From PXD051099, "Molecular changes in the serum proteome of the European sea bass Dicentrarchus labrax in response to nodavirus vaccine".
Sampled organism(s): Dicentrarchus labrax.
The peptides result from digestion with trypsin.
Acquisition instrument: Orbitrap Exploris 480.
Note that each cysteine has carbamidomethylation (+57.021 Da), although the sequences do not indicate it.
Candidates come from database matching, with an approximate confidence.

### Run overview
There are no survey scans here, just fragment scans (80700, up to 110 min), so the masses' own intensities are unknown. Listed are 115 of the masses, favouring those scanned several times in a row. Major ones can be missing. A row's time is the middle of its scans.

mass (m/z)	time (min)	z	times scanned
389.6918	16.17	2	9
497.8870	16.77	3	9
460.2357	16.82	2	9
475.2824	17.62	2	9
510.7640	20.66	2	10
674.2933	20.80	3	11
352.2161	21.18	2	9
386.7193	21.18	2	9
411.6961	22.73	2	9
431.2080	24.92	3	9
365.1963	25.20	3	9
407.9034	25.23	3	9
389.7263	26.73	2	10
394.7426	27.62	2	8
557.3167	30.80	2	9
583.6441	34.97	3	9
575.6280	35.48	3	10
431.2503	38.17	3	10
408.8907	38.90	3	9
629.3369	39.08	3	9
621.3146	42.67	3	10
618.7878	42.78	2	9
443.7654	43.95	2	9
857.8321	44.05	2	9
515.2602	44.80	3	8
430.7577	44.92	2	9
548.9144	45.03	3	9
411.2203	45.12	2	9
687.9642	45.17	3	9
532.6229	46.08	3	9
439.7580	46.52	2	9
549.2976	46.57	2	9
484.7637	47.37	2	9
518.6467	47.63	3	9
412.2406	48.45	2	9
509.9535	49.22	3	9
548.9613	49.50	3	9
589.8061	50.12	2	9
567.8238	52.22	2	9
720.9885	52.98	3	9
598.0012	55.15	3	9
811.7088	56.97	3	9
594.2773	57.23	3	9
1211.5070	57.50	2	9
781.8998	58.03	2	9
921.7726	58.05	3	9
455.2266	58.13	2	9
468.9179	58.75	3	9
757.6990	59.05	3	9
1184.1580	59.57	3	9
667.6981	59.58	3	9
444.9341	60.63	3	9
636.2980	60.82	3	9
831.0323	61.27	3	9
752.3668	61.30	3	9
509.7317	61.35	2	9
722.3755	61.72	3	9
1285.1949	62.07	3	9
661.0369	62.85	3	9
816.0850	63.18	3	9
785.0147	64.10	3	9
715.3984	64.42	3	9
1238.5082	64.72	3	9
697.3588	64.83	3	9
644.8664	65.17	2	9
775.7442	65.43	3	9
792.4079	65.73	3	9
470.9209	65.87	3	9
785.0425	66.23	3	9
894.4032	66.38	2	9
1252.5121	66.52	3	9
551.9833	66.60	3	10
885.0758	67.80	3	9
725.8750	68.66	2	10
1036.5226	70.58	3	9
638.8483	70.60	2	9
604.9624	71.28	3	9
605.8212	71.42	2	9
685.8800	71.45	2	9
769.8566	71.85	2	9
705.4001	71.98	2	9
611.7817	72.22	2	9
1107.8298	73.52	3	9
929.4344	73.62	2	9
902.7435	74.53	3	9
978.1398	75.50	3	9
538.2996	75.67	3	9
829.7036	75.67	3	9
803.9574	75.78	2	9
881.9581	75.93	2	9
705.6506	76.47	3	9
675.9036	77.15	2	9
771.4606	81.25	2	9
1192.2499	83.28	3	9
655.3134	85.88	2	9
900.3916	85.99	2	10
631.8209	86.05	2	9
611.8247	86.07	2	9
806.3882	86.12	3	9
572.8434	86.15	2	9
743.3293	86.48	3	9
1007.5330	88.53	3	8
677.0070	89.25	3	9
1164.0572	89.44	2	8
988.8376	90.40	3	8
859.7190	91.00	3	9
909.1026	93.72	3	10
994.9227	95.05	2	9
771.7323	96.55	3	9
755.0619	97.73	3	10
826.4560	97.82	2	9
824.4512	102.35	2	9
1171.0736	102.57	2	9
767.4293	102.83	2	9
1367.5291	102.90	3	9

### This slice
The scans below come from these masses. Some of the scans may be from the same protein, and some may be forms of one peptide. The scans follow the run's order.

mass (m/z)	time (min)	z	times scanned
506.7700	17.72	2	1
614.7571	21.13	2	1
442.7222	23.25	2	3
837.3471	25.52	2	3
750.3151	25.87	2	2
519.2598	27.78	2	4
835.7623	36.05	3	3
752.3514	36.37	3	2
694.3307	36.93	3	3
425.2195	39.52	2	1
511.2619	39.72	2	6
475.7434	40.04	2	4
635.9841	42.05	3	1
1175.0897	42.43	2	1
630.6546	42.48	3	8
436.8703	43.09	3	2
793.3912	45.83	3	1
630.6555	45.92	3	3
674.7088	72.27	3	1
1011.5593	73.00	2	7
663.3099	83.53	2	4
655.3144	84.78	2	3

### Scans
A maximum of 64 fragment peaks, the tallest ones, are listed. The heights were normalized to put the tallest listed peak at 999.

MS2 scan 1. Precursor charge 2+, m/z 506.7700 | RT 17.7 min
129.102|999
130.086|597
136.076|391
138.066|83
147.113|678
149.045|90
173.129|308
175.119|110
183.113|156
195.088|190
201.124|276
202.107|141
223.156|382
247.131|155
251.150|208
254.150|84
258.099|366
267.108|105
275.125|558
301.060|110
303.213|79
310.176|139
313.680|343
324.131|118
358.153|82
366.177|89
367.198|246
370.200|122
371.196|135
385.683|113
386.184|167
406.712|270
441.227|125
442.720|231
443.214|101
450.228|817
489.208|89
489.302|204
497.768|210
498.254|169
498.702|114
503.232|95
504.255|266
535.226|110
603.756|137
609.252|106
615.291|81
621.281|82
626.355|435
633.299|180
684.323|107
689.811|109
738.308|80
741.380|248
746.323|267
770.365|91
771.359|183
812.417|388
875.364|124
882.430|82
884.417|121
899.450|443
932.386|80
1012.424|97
Annotated peaks:
y1	147.113
y2	303.213
y4	626.355
y4^2	313.680
y5	741.380
y5^2	371.196
y6	812.417
y6^2	406.712
y7	899.450
y7^2	450.228
b2	201.124
y1-18	129.102
y1-17	130.086
y7-17	882.430
y7-18^2	441.227
b2-18	183.113
b3-18	254.150
a2	173.129
p-18^2	497.768
p-17^2	498.254
internal ADH	324.131
Interpretation: LSADHWRK
Posterior probability: 99%
Could also be: none close
From: Ig-like domain-containing protein (A0A8P4KJK4)

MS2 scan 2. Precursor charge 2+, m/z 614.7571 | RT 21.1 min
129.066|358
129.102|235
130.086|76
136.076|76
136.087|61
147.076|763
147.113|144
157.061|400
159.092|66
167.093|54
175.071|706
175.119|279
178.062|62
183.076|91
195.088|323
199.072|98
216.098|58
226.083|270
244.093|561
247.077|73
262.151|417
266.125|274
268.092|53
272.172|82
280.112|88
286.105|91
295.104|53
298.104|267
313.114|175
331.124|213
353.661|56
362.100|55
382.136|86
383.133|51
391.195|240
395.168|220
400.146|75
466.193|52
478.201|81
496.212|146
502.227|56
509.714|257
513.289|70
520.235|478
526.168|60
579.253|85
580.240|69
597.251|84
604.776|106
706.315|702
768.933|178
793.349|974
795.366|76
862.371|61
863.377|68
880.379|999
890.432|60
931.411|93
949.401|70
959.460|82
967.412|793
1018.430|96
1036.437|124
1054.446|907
Annotated peaks:
y1	175.119
y2	262.151
y3	391.195
y4	520.235
y5	706.315
y5^2	353.661
y6	793.349
y7	880.379
y8	967.412
y9	1054.446
b2	175.071
y4-18	502.227
y7-18	862.371
y8-18	949.401
y9-18	1036.437
b2-18	157.061
b3-18	244.093
b4-18	331.124
a2	147.076
W immonium	159.092
Interpretation: SSSSSSWEESR
Posterior probability: 99%
Could also be: none close
From: Ig-like domain-containing protein (A0A8P4KJK4)

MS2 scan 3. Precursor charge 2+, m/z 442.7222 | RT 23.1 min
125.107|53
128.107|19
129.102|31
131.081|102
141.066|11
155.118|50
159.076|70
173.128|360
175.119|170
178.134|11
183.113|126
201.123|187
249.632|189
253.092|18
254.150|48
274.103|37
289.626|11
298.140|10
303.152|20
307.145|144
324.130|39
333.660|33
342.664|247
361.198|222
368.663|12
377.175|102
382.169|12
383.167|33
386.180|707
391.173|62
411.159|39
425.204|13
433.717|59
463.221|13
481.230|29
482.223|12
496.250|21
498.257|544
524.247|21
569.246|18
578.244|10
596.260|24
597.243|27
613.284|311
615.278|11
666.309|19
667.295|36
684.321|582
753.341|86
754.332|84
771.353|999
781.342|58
Compared with scan 1, the neutral mass is about 128.10 Da lighter. Shared peaks include scan 1's b2. Shifted by that mass, divided by the ion's charge: scan 1's y2 to 175.119 (y1 here), y4 to 498.257 (y3 here), y5 to 613.284 (y4 here), y5^2 to 307.145 (y4^2 here), y6 to 684.321 (y5 here).
Annotated peaks:
y1	175.119
y2	361.198
y3	498.257
y4	613.284
y4^2	307.145
y5	684.321
y5^2	342.664
y6	771.353
y6^2	386.180
b2	201.123
b5	524.247
y3-17	481.230
y4-17	596.260
y4-18^2	298.140
y5-18	666.309
y5-17	667.295
y5-18^2	333.660
y6-18	753.341
y6-17	754.332
y6-18^2	377.175
b2-18	183.113
b3-18	254.150
a2	173.128
a5	496.250
p-18^2	433.717
internal SA-28	131.081
internal SA-18	141.066
internal SA	159.076
internal DH	253.092
internal SAD	274.103
internal ADH	324.130
internal SADH	411.159
Interpretation: LSADHWR
Posterior probability: 99%
Could also be: none close
From: Ig-like domain-containing protein (A0A8P4KJK4)

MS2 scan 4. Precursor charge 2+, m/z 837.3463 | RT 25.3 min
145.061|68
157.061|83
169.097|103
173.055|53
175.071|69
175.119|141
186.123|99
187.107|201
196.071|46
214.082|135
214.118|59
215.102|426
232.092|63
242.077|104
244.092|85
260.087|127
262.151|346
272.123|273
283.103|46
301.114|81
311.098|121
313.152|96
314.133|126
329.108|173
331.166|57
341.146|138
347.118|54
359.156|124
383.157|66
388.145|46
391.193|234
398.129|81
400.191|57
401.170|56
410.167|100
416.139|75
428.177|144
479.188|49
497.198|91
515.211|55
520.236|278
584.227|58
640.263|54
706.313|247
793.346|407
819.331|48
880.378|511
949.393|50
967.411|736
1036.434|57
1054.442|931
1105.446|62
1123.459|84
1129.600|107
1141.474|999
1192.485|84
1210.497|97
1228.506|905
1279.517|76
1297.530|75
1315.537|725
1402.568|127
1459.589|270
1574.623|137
Annotated peaks:
y1	175.119
y2	262.151
y3	391.193
y4	520.236
y5	706.313
y6	793.346
y7	880.378
y8	967.411
y9	1054.442
y10	1141.474
y11	1228.506
y12	1315.537
y13	1402.568
y14	1459.589
y15	1574.623
b2	215.102
b3	272.123
b4	359.156
y8-18	949.393
y9-18	1036.434
y10-18	1123.459
y11-18	1210.497
y12-18	1297.530
b4-18	341.146
b5-18	428.177
b6-18	515.211
a2	187.107
internal GS	145.061
internal SS-18	157.061
internal DG	173.055
internal SS	175.071
internal GSS-18	214.082
internal GSS	232.092
internal DGS-18	242.077
internal DGS	260.087
internal DGSS	347.118
Interpretation: VDGSSSSSSSSWEQ(+0.98)SR
Posterior probability: 99%
Could also be: none close
From: a variant or close relative of Ig-like domain-containing protein (A0A8P4KJK4)

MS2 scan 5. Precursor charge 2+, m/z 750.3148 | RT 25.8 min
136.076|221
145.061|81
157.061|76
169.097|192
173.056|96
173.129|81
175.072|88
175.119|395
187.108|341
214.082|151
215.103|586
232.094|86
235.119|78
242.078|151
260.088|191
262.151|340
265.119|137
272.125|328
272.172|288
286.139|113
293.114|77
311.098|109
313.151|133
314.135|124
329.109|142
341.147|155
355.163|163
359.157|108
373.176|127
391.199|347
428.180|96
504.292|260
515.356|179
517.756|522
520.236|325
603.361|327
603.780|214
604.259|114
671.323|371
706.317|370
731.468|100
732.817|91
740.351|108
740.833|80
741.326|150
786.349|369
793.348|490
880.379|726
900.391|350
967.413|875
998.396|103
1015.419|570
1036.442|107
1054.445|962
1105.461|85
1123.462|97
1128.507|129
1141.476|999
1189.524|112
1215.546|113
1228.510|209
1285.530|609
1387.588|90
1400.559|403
Against scan 2, the neutral mass is about 271.12 Da heavier. Shared peaks include scan 2's y1, y2, y4, y5, y6, y7, y8 and y9.
Annotated peaks:
y1	175.119
y2	262.151
y4	520.236
y5	706.317
y6	793.348
y7	880.379
y8	967.413
y9	1054.445
y10	1141.476
y11	1228.510
y12	1285.530
y13	1400.559
b2	215.103
b3	272.125
b4	359.157
y9-18	1036.442
y10-18	1123.462
b4-18	341.147
b5-18	428.180
a2	187.108
internal GS	145.061
internal SS-18	157.061
internal DG	173.056
internal SS	175.072
internal GSS-18	214.082
internal GSS	232.094
internal DGS-18	242.078
internal DGS	260.088
Interpretation: VDGSSSSSSWEESR
Posterior probability: 99%
Could also be: none close
From: Ig-like domain-containing protein (A0A8P4KJK4)

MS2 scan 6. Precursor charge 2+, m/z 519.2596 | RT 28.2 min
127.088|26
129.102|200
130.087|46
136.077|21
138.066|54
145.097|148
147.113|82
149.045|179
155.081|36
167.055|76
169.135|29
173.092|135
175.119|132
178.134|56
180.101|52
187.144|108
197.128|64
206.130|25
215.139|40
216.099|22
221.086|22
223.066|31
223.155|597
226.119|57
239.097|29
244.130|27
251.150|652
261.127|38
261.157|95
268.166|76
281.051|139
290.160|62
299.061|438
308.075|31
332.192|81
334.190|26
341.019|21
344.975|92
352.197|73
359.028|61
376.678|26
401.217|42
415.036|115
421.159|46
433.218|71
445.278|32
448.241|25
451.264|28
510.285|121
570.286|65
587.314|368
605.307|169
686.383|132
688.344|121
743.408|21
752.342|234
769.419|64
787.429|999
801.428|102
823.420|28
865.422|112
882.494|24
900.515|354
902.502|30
Annotated peaks:
y1	147.113
y2	261.157
y3	332.192
y4	445.278
y5	605.307
y6	752.342
y6^2	376.678
y7	865.422
b2	173.092
b4	433.218
y1-18	129.102
y1-17	130.087
y2-17	244.130
y6-64	688.344
y7-64	801.428
b2-18	155.081
b3-18	268.166
a2	145.097
Interpretation: ATLM(+15.99)CLANK
Posterior probability: 99%
Could also be: none close
From: Ig-like domain-containing protein (A0A8P4KJK4)
Apparently also in the isolation window: HLTVPVSER [z=2] - y1 175.119, b2 251.150, b3 352.197, b4 451.264, y5 587.314, y6 686.383, y7 787.429, y8 900.515

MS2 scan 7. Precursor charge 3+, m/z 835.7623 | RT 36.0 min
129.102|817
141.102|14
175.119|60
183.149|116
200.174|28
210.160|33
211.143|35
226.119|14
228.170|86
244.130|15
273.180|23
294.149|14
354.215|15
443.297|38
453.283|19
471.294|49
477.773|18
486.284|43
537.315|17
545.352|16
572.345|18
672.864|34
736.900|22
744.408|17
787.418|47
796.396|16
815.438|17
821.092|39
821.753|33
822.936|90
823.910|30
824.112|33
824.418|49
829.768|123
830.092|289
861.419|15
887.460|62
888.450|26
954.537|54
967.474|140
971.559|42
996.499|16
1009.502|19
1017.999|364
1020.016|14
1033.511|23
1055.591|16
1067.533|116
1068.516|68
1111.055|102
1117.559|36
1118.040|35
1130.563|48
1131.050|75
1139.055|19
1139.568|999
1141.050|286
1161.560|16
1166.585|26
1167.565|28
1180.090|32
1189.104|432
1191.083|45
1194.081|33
Annotated peaks:
y1	175.119
y4	545.352
y4^2	273.180
y8	971.559
y8^2	486.284
y12^2	672.864
y13^2	736.900
y14^2	787.418
y15^2	822.936
y16^2	887.460
y17^2	967.474
y18^2	1017.999
y19^2	1067.533
y20^2	1111.055
y21^2	1139.568
y22^2	1189.104
b2	228.170
b5	471.294
b6	572.345
b8	861.419
b10	1033.511
b11	1161.560
y6-17	744.408
y8-17	954.537
y8-17^2	477.773
y9-17	1055.591
y18-17^2	1009.502
y21-18^2	1130.563
y21-17^2	1131.050
y22-18^2	1180.090
b2-18	210.160
b2-17	211.143
b4-18	354.215
b5-18	453.283
a2	200.174
a5	443.297
p-18^3	829.768
p-17^3	830.092
internal VGS-18	226.119
internal VGS	244.130
Interpretation: KVGSVTCEATQGSQTPLSETLRR
Posterior probability: 99%
Could also be: none close
From: Ig-like domain-containing protein (A0A8P4KJK4)

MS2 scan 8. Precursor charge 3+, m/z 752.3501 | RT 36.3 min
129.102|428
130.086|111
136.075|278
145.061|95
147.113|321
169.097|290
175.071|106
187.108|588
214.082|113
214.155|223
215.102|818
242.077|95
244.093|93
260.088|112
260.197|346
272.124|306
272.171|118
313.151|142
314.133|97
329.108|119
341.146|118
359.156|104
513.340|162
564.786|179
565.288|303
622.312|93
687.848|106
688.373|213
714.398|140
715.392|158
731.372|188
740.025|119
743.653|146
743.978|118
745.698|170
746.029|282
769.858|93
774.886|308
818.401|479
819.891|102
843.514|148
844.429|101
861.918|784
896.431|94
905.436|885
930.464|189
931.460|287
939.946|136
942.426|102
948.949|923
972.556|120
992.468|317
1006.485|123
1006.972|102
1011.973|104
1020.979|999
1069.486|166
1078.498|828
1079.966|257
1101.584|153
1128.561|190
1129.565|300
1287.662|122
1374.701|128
Against scan 4, the neutral mass is about 581.35 Da heavier. Recurring here: that scan's b2, b3 and b4. Shifted by that mass: that scan's y3 to 972.556 (y9 here), y4 to 1101.584 (y10 here), y5 to 1287.662 (y11 here), y6 to 1374.701 (y12 here).
Annotated peaks:
y1	147.113
y2	260.197
y5	513.340
y9	972.556
y10	1101.584
y11	1287.662
y12	1374.701
y12^2	687.848
y13^2	731.372
y14^2	774.886
y15^2	818.401
y16^2	861.918
y17^2	905.436
y18^2	948.949
y19^2	992.468
y20^2	1020.979
y21^2	1078.498
b2	215.102
b3	272.124
b4	359.156
y1-18	129.102
y1-17	130.086
y17-18^2	896.431
y18-18^2	939.946
y20-18^2	1011.973
y21-18^2	1069.486
b4-18	341.146
a2	187.108
internal GS	145.061
internal SS	175.071
internal DGS-18	242.077
internal DGS	260.088
Interpretation: VDGSSSSSSSSWEQ(+0.98)SRSPGVLK
Posterior probability: 98%
Could also be: none close
From: a variant or close relative of Ig-like domain-containing protein (A0A8P4KJK4)

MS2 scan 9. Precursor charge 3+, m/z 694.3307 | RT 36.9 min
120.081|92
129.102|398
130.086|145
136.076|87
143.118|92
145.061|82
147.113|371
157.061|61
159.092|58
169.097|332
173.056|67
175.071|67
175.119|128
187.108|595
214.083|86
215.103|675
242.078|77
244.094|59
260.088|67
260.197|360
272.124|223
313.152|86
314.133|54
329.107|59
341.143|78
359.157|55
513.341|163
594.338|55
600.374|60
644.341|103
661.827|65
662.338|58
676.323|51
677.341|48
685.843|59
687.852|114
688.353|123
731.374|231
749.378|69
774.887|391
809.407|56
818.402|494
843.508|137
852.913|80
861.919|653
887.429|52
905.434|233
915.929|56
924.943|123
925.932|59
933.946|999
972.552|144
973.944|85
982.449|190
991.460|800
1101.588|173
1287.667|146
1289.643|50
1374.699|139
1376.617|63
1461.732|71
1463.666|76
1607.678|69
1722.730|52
Relative to scan 5, this peptide measures about 581.36 Da heavier. The peaks in common include scan 5's b2, b3 and b4. Shifted by that mass: that scan's y2 to 843.508 (y8 here), y4 to 1101.588 (y10 here), y5 to 1287.667 (y11 here), y6 to 1374.699 (y12 here), y7 to 1461.732 (y13 here).
Annotated peaks:
y1	147.113
y2	260.197
y5	513.341
y6	600.374
y8	843.508
y9	972.552
y10	1101.588
y11	1287.667
y11^2	644.341
y12	1374.699
y12^2	687.852
y13	1461.732
y13^2	731.374
y14^2	774.887
y15^2	818.402
y16^2	861.919
y17^2	905.434
y18^2	933.946
y19^2	991.460
b2	215.103
b3	272.124
b4	359.157
b17	1722.730
y1-18	129.102
y1-17	130.086
y15-18^2	809.407
y16-18^2	852.913
y18-18^2	924.943
y19-18^2	982.449
b4-18	341.143
a2	187.108
internal GS	145.061
internal SS-18	157.061
internal DG	173.056
internal SS	175.071
internal DGS-18	242.078
internal DGS	260.088
W immonium	159.092
y12^2 13C	688.353
Interpretation: VDGSSSSSSWEESRSPGVLK
Posterior probability: 99%
Could also be: none close
From: Ig-like domain-containing protein (A0A8P4KJK4)

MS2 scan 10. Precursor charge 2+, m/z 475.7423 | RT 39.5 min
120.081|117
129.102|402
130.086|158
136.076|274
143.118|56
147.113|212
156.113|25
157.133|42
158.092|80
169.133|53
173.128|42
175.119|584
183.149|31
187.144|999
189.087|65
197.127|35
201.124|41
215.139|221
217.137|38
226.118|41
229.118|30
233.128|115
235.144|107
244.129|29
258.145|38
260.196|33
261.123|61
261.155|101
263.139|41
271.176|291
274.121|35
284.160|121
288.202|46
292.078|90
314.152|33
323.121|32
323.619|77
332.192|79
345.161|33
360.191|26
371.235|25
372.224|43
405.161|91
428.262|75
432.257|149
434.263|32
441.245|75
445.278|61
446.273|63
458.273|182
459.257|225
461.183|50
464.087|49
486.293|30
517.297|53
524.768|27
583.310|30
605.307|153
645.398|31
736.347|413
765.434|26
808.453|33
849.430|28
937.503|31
Relative to scan 6, this peptide measures about 87.03 Da lighter. The peaks in common include that scan's y1, y2, y3, y4 and y5.
Annotated peaks:
y1	147.113
y2	261.155
y3	332.192
y4	445.278
y5	605.307
y6	736.347
y7	849.430
b2	215.139
y1-18	129.102
y1-17	130.086
y2-17	244.129
b2-18	197.127
a2	187.144
internal CLA	345.161
internal LMC	405.161
Interpretation: TLMCLANK
Posterior probability: 99%
Could also be: none close
From: Ig-like domain-containing protein (A0A8P4KJK4)

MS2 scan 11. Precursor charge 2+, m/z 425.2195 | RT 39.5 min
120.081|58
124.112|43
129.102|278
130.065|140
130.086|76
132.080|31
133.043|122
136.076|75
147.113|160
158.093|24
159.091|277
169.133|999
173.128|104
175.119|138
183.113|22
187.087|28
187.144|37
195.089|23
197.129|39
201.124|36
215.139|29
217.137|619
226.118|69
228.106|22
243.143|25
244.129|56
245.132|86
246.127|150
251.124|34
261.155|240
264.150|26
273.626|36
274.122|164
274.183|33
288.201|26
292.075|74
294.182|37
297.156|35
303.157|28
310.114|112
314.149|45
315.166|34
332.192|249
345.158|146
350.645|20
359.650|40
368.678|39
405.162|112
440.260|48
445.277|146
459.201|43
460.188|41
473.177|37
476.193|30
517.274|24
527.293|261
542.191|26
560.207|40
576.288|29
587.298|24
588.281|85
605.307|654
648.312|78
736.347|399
Relative to scan 10, this peptide measures about 101.05 Da lighter. Shared peaks include that scan's y1, y2, y3, y4, y5 and y6.
Annotated peaks:
y1	147.113
y2	261.155
y3	332.192
y4	445.277
y5	605.307
y5^2	303.157
y6	736.347
y6^2	368.678
b2	245.132
b3	405.162
y1-18	129.102
y1-17	130.086
y2-18	243.143
y2-17	244.129
y3-17	315.166
y5-17	588.281
a2	217.137
internal CL-28	246.127
internal CL	274.122
internal CLA	345.158
internal CLAN	459.201
C(cam) immonium	133.043
Interpretation: LMCLANK
Posterior probability: 99%
Could also be: none close
From: Ig-like domain-containing protein (A0A8P4KJK4)

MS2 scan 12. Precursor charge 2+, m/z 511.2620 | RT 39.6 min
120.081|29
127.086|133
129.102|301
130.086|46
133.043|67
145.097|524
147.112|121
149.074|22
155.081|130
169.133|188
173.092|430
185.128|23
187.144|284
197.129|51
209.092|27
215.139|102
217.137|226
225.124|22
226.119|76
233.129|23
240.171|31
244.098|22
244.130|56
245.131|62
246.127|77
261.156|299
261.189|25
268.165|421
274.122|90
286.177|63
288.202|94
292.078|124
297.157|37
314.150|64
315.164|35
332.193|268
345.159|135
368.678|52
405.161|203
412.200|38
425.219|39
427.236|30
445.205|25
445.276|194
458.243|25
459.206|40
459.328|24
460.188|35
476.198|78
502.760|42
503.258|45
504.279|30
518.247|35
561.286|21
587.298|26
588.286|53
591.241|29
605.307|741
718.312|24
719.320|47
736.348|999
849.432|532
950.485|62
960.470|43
Against scan 6, the neutral mass is about 16.00 Da lighter. Shared peaks include that scan's b2, y1, y2, y3, y4 and y5. Moved by the same mass, divided by the ion's charge: scan 6's y6 to 736.348, y6^2 to 368.678, y7 to 849.432.
Annotated peaks:
y1	147.112
y2	261.156
y3	332.193
y4	445.276
y5	605.307
y6	736.348
y6^2	368.678
y7	849.432
y7^2	425.219
y8	950.485
b2	173.092
b3	286.177
y1-18	129.102
y1-17	130.086
y2-17	244.130
y3-17	315.164
y5-17	588.286
y6-17	719.320
b2-18	155.081
b3-18	268.165
a2	145.097
internal LA	185.128
internal TL-28	187.144
internal TL-18	197.129
internal TL	215.139
internal LM-28	217.137
internal LM	245.131
internal CL-28	246.127
internal CL	274.122
internal MC	292.078
internal CLA	345.159
internal LMC	405.161
internal MCLA	476.198
internal LMCL	518.247
C(cam) immonium	133.043
Interpretation: ATLMCLANK
Posterior probability: 99%
Could also be: none close
From: Ig-like domain-containing protein (A0A8P4KJK4)

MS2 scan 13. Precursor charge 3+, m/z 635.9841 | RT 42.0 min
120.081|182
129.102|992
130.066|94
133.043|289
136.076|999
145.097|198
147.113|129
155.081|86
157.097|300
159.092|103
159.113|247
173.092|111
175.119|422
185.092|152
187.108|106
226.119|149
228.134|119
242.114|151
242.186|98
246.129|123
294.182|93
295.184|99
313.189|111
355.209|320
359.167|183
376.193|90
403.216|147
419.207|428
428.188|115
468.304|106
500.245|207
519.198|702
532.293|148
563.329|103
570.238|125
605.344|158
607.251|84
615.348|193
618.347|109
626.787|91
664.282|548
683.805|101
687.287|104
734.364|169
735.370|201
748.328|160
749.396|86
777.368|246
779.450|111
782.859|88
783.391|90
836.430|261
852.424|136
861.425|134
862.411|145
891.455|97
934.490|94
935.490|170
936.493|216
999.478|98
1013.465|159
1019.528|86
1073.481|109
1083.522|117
Annotated peaks:
y1	175.119
y6	749.396
y7	836.430
y8	999.478
y8^2	500.245
y13^2	783.391
y15^2	861.425
b2	185.092
b3	242.114
y15-18^2	852.424
a2	157.097
Y immonium	136.076
W immonium	159.092
Interpretation: SPGVLKDGH(+15.99)YSWSSTLR
Posterior probability: 35%
Could also be: none close
From: Ig-like domain-containing protein (A0A8P4KJK4), if the peptide is right

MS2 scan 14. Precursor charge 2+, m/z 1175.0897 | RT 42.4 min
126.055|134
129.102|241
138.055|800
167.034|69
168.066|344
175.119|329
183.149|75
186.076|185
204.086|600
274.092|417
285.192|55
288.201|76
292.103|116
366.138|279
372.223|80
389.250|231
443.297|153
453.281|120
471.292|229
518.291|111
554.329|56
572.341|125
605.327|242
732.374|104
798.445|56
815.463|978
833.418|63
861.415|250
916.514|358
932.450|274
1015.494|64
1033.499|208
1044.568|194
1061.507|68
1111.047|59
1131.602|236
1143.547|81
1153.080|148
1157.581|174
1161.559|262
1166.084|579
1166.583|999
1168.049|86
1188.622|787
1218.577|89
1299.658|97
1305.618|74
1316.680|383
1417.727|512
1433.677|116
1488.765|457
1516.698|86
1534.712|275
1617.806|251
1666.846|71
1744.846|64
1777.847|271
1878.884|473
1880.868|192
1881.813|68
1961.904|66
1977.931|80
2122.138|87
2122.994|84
Relative to scan 7, this peptide measures about 156.10 Da lighter. The peaks in common include that scan's b5, b6, b8, b10, b11 and y1. Moved by the same mass, divided by the ion's charge: scan 7's y4 to 389.250 (y3 here), y8 to 815.463 (y7 here), y21^2 to 1061.507 (y20^2 here), y22^2 to 1111.047 (y21^2 here).
Annotated peaks:
y1	175.119
y2	288.201
y3	389.250
y4	518.291
y5	605.327
y7	815.463
y8	916.514
y9	1044.568
y10	1131.602
y11	1188.622
y12	1316.680
y13	1417.727
y14	1488.765
y15	1617.806
y16	1777.847
y17	1878.884
y20^2	1061.507
y21^2	1111.047
b3	285.192
b4	372.223
b5	471.292
b6	572.341
b7	732.374
b8	861.415
b9	932.450
b10	1033.499
b11	1161.559
b12	1218.577
b13	1305.618
b14	1433.677
b15	1534.712
b17	1744.846
y12-17	1299.658
b5-18	453.281
b6-18	554.329
b10-18	1015.494
b11-18	1143.547
b15-18	1516.698
a5	443.297
a8	833.418
p-18^2	1166.084
p-17^2	1166.583
Interpretation: KVGSVTCEATQGSQTPLSETLR
Posterior probability: 99%
Could also be: none close
From: Ig-like domain-containing protein (A0A8P4KJK4)

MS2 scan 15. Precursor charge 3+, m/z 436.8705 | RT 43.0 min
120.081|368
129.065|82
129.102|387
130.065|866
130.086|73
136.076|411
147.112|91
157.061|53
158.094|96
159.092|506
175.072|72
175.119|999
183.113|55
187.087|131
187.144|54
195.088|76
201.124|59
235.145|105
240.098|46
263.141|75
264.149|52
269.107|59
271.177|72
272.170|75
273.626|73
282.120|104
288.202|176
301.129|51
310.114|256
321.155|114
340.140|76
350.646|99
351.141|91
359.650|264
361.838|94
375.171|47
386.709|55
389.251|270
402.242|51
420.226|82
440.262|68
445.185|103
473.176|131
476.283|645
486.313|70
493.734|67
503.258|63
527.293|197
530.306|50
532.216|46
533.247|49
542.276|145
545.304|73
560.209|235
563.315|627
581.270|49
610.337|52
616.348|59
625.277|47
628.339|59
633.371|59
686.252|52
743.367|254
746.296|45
Annotated peaks:
y1	175.119
y2	288.202
y3	389.251
y4	476.283
y5	563.315
b3	310.114
b4	473.176
b5	560.209
b6	746.296
y1-17	158.094
y2-17	271.177
y5-18	545.304
a3	282.120
a4	445.185
a5	532.216
internal SS-18	157.061
internal SS	175.072
internal GH	195.088
internal HY	301.129
Y immonium	136.076
W immonium	159.092
Interpretation: DGHYSWSSTLR
Posterior probability: 99%
Could also be: none close
From: Ig-like domain-containing protein (A0A8P4KJK4)

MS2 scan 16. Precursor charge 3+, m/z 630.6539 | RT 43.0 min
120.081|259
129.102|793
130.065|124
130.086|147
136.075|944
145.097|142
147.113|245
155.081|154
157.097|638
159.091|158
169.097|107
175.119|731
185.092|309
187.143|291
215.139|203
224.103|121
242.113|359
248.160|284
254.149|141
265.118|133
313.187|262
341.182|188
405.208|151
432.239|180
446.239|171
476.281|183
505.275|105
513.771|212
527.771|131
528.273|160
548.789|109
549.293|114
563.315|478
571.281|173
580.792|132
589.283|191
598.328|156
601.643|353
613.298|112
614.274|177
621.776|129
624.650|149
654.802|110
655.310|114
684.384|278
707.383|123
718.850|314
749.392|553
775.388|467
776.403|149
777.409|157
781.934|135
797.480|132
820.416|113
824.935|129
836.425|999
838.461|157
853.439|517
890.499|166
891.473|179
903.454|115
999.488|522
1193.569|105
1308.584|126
Against scan 15, the neutral mass is about 581.35 Da heavier. Shared peaks include scan 15's y1, y4 and y5. Moved by the same mass: that scan's b3 to 891.473 (b9 here).
Annotated peaks:
y1	175.119
y4	476.281
y5	563.315
y6	749.392
y7	836.425
y8	999.488
y10	1193.569
y11	1308.584
y11^2	654.802
y12^2	718.850
y13^2	775.388
y14^2	824.935
y15^2	853.439
y16^3	601.643
b2	185.092
b3	242.113
b4	341.182
b9	891.473
b9^2	446.239
b10^2	527.771
b11^2	571.281
b3-18	224.103
a2	157.097
a4	313.187
p-18^3	624.650
internal PG	155.081
internal TL-28	187.143
internal TL	215.139
internal PGV	254.149
Y immonium	136.075
W immonium	159.091
b10^2 13C	528.273
Interpretation: SPGVLKDGHYSWSSTLR
Posterior probability: 99%
Could also be: none close
From: Ig-like domain-containing protein (A0A8P4KJK4)

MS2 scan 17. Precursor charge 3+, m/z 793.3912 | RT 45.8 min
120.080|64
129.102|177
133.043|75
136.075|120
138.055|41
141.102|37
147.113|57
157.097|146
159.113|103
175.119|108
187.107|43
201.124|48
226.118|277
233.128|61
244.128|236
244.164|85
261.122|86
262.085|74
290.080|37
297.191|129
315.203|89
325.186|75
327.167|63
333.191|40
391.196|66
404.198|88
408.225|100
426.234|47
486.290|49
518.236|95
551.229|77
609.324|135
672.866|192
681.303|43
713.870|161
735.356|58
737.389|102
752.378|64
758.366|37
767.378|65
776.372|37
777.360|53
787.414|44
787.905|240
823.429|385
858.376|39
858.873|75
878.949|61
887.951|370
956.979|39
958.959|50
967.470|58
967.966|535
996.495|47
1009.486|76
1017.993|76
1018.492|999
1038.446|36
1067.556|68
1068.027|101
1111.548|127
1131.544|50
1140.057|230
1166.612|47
Relative to scan 7, this peptide measures about 127.11 Da lighter. Recurring here: scan 7's y1, y8^2 and y12^2.
Annotated peaks:
y1	175.119
y8^2	486.290
y12^2	672.866
y13^2	737.389
y14^2	787.905
y15^2	823.429
y16^2	887.951
y17^2	967.966
y18^2	1018.492
y19^2	1068.027
y20^2	1111.548
y21^2	1140.057
b2	157.097
b3	244.128
y16-18^2	878.949
y17-18^2	958.959
y18-18^2	1009.486
y21-17^2	1131.544
b3-18	226.118
b4-18	325.186
b5-18	426.234
a2	129.102
internal SV-28	159.113
internal SV	187.107
internal VT	201.124
internal TC	262.085
internal CE	290.080
internal QTP	327.167
C(cam) immonium	133.043
Interpretation: VGSVTCEATQ(+0.98)GSQTPLSETLRR
Posterior probability: 95%
Could also be: none close
From: Ig-like domain-containing protein (A0A8P4KJK4)

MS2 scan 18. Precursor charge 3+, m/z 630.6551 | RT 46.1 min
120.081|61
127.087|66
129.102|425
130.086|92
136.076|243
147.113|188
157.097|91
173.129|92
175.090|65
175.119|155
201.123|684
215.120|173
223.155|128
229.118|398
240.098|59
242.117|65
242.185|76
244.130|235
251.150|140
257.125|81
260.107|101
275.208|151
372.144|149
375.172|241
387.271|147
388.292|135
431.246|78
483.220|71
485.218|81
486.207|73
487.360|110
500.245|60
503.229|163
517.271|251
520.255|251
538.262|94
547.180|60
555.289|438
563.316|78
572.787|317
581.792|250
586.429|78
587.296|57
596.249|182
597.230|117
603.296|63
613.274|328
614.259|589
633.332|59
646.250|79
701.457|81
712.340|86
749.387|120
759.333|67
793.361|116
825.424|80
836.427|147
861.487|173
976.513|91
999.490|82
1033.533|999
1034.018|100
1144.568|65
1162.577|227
Same precursor as scan 16, but 3 min later. Recurring here: that scan's b3, y1, y5, y6, y7 and y8.
Annotated peaks:
y1	175.119
y5	563.316
y6	749.387
y7	836.427
y8	999.490
y8^2	500.245
b3	242.117
b15-17^2	793.361
a2	157.097
Y immonium	136.076
Interpretation: SPGVLKDGHYSWSSTLR
Posterior probability: 90%
Could also be: none close
From: Ig-like domain-containing protein (A0A8P4KJK4)

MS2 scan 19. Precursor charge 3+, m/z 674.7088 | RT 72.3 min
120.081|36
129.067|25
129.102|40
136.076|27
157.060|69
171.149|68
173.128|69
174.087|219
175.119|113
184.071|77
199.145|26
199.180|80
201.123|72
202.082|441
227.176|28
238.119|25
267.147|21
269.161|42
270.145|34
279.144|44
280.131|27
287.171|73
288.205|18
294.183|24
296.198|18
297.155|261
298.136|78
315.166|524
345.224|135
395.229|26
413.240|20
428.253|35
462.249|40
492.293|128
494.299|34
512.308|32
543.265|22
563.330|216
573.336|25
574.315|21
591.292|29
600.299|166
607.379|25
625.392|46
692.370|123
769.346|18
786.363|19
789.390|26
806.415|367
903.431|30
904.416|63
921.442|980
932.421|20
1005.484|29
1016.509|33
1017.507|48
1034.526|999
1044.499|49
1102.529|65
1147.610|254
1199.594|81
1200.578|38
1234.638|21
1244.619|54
Annotated peaks:
y5	573.336
y5^2	287.171
y9	1005.484
y10	1102.529
y11	1199.594
y11^2	600.299
b2	199.145
b3	296.198
y1-18	129.102
y3-17	315.166
y10-17^2	543.265
y11-18^2	591.292
a2	171.149
Interpretation: VVPTLTVLPPSSEELQQGK
Posterior probability: 90%
Could also be: none close
From: Ig-like domain-containing protein (A0A8P4KJK4)
Apparently also in the isolation window: NSLLDNEAFGLR [z=2] - y1 175.119, b2 202.082, y2 288.205, y3 345.224, b4 428.253, y4 492.293, y5 563.330, y6 692.370, b7 786.363, y7 806.415, y8 921.442, y9 1034.526, y10 1147.610, y11 1234.638

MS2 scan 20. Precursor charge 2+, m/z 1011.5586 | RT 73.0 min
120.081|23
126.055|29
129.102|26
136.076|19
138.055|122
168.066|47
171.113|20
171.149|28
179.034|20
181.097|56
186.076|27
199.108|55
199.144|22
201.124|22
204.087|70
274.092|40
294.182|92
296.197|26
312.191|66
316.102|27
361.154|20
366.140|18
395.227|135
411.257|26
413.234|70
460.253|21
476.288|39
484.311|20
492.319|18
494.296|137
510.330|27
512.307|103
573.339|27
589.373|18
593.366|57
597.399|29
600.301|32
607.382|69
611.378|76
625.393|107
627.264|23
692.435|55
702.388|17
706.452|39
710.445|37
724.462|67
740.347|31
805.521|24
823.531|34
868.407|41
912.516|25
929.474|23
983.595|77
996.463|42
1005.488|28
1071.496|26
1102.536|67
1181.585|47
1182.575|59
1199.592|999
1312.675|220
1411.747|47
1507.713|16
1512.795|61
The same neutral mass as scan 19, in a different charge state. Recurring here: scan 19's b2, b3, y5, y9, y10, y11 and y11^2.
Annotated peaks:
y4	460.253
y5	573.339
y9	1005.488
y10	1102.536
y11	1199.592
y11^2	600.301
y12	1312.675
y13	1411.747
y14	1512.795
b2	199.144
b3	296.197
b5	510.330
b6	611.378
b7	710.445
b8	823.531
y1-18	129.102
y11-18	1181.585
y11-17	1182.575
b5-18	492.319
b6-18	593.366
b7-18	692.435
b8-18	805.521
a2	171.149
internal PT-28	171.113
internal PT-18	181.097
internal PT	199.108
internal TV	201.124
internal PTL-18	294.182
internal PTL	312.191
internal LPPS	395.227
internal PTLTV	512.307
internal PTLTVL	625.393
internal PPSSEE	627.264
Interpretation: VVPTLTVLPPSSEELQQGK
Posterior probability: 99%
Could also be: none close
From: Ig-like domain-containing protein (A0A8P4KJK4)

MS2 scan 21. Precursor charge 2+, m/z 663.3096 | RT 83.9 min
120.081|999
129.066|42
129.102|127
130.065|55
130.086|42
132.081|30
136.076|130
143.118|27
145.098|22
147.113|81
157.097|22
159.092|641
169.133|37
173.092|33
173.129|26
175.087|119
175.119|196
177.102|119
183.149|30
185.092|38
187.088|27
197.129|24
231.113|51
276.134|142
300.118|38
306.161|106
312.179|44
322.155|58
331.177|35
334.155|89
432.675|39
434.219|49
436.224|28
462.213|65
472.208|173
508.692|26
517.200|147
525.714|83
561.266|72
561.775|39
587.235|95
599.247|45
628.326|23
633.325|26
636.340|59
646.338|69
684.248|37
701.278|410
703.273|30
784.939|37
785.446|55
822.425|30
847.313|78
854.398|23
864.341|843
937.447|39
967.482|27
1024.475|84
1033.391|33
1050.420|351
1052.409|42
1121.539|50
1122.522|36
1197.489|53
Annotated peaks:
y1	147.113
y3	436.224
y5	636.340
y6	822.425
y7	937.447
y8	1024.475
y9	1121.539
y9^2	561.266
y1-18	129.102
y1-17	130.086
y2-18	331.177
b2-18	187.088
a2	177.102
F immonium	120.081
W immonium	159.092
Interpretation: GFPSDWSLSW(+15.99)K
Posterior probability: 75%
Could also be: none close
From: Ig-like domain-containing protein (A0A8P4KJK4), if the peptide is right

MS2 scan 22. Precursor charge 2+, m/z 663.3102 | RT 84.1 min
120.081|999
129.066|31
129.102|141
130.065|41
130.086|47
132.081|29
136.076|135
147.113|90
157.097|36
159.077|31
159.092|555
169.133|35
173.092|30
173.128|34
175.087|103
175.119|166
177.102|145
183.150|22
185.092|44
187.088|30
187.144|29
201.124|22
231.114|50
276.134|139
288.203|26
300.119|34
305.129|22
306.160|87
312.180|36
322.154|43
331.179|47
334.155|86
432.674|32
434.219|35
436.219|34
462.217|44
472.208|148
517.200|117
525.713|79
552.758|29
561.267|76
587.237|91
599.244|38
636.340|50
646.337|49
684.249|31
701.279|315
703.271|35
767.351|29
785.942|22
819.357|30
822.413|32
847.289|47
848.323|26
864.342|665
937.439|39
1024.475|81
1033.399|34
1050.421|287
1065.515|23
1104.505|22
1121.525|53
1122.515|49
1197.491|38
Annotated peaks:
y1	147.113
y3	436.219
y5	636.340
y6	822.413
y7	937.439
y8	1024.475
y9	1121.525
y9^2	561.267
y1-18	129.102
y1-17	130.086
y2-18	331.179
y9-17	1104.505
y9-17^2	552.758
b2-18	187.088
a2	177.102
internal PSD	300.119
F immonium	120.081
W immonium	159.092
Interpretation: GFPSDWSLSW(+15.99)K
Posterior probability: 75%
Could also be: none close
From: Ig-like domain-containing protein (A0A8P4KJK4), if the peptide is right

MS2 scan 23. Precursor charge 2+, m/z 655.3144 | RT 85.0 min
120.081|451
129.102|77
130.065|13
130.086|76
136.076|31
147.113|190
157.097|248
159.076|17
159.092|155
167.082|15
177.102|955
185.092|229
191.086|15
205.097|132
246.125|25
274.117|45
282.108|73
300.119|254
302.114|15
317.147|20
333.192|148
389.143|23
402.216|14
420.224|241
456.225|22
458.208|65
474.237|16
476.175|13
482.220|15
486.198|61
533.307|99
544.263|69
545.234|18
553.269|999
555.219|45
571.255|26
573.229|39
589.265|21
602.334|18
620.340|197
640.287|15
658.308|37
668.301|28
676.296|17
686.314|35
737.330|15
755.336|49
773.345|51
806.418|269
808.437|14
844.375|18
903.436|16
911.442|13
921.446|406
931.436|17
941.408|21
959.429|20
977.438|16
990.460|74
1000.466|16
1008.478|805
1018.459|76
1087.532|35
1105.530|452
Annotated peaks:
y1	147.113
y2	333.192
y3	420.224
y4	533.307
y5	620.340
y6	806.418
y7	921.446
y8	1008.478
y9	1105.530
y9^2	553.269
b2	205.097
b9	977.438
y1-18	129.102
y1-17	130.086
y3-18	402.216
y5-18	602.334
y7-18	903.436
y8-18	990.460
y9-18^2	544.263
b5-18	486.198
b9-18	959.429
a2	177.102
internal PS-28	157.097
internal PS-18	167.082
internal PS	185.092
internal WS-28	246.125
internal WS	274.117
internal PSD-18	282.108
internal PSD	300.119
internal DW	302.114
internal SDW	389.143
internal WSLS	474.237
internal SDWS	476.175
internal PSDWS	573.229
internal PSDWSL	686.314
F immonium	120.081
W immonium	159.092
Interpretation: GFPSDWSLSWK
Posterior probability: 99%
Could also be: none close
From: Ig-like domain-containing protein (A0A8P4KJK4)

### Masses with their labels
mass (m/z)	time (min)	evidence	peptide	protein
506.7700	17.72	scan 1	LSADHWRK	Ig-like domain-containing protein (A0A8P4KJK4)
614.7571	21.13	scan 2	SSSSSSWEESR	Ig-like domain-containing protein (A0A8P4KJK4)
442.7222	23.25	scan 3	LSADHWR	Ig-like domain-containing protein (A0A8P4KJK4)
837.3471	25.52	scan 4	VDGSSSSSSSSWEQ(+0.98)SR	a variant or close relative of Ig-like domain-containing protein (A0A8P4KJK4)
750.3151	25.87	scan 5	VDGSSSSSSWEESR	Ig-like domain-containing protein (A0A8P4KJK4)
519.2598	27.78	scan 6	ATLM(+15.99)CLANK	Ig-like domain-containing protein (A0A8P4KJK4)
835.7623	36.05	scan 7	KVGSVTCEATQGSQTPLSETLRR	Ig-like domain-containing protein (A0A8P4KJK4)
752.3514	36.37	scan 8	VDGSSSSSSSSWEQ(+0.98)SRSPGVLK	a variant or close relative of Ig-like domain-containing protein (A0A8P4KJK4)
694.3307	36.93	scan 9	VDGSSSSSSWEESRSPGVLK	Ig-like domain-containing protein (A0A8P4KJK4)
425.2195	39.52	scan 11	LMCLANK	Ig-like domain-containing protein (A0A8P4KJK4)
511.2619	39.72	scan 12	ATLMCLANK	Ig-like domain-containing protein (A0A8P4KJK4)
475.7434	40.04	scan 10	TLMCLANK	Ig-like domain-containing protein (A0A8P4KJK4)
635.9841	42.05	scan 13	SPGVLKDGH(+15.99)YSWSSTLR (only a guess)	Ig-like domain-containing protein (A0A8P4KJK4), if the peptide is right
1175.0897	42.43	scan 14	KVGSVTCEATQGSQTPLSETLR	Ig-like domain-containing protein (A0A8P4KJK4)
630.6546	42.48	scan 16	SPGVLKDGHYSWSSTLR	Ig-like domain-containing protein (A0A8P4KJK4)
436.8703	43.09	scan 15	DGHYSWSSTLR	Ig-like domain-containing protein (A0A8P4KJK4)
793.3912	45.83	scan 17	VGSVTCEATQ(+0.98)GSQTPLSETLRR	Ig-like domain-containing protein (A0A8P4KJK4)
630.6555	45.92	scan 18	SPGVLKDGHYSWSSTLR	Ig-like domain-containing protein (A0A8P4KJK4)
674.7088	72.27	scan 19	VVPTLTVLPPSSEELQQGK	Ig-like domain-containing protein (A0A8P4KJK4)
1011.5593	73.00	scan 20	VVPTLTVLPPSSEELQQGK	Ig-like domain-containing protein (A0A8P4KJK4)
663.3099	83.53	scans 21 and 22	GFPSDWSLSW(+15.99)K (uncertain)	Ig-like domain-containing protein (A0A8P4KJK4), if the peptide is right
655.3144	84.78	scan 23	GFPSDWSLSWK	Ig-like domain-containing protein (A0A8P4KJK4)

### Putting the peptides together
- Scans 1, 2, 3, 4, 5, 6, 7, 8, 9, 10, 11, 12, 14, 15, 16, 17, 18, 19, 20 and 23: 17 peptides of Ig-like domain-containing protein (A0A8P4KJK4) or of its close relatives. Scans 13, 21 and 22 may belong here too.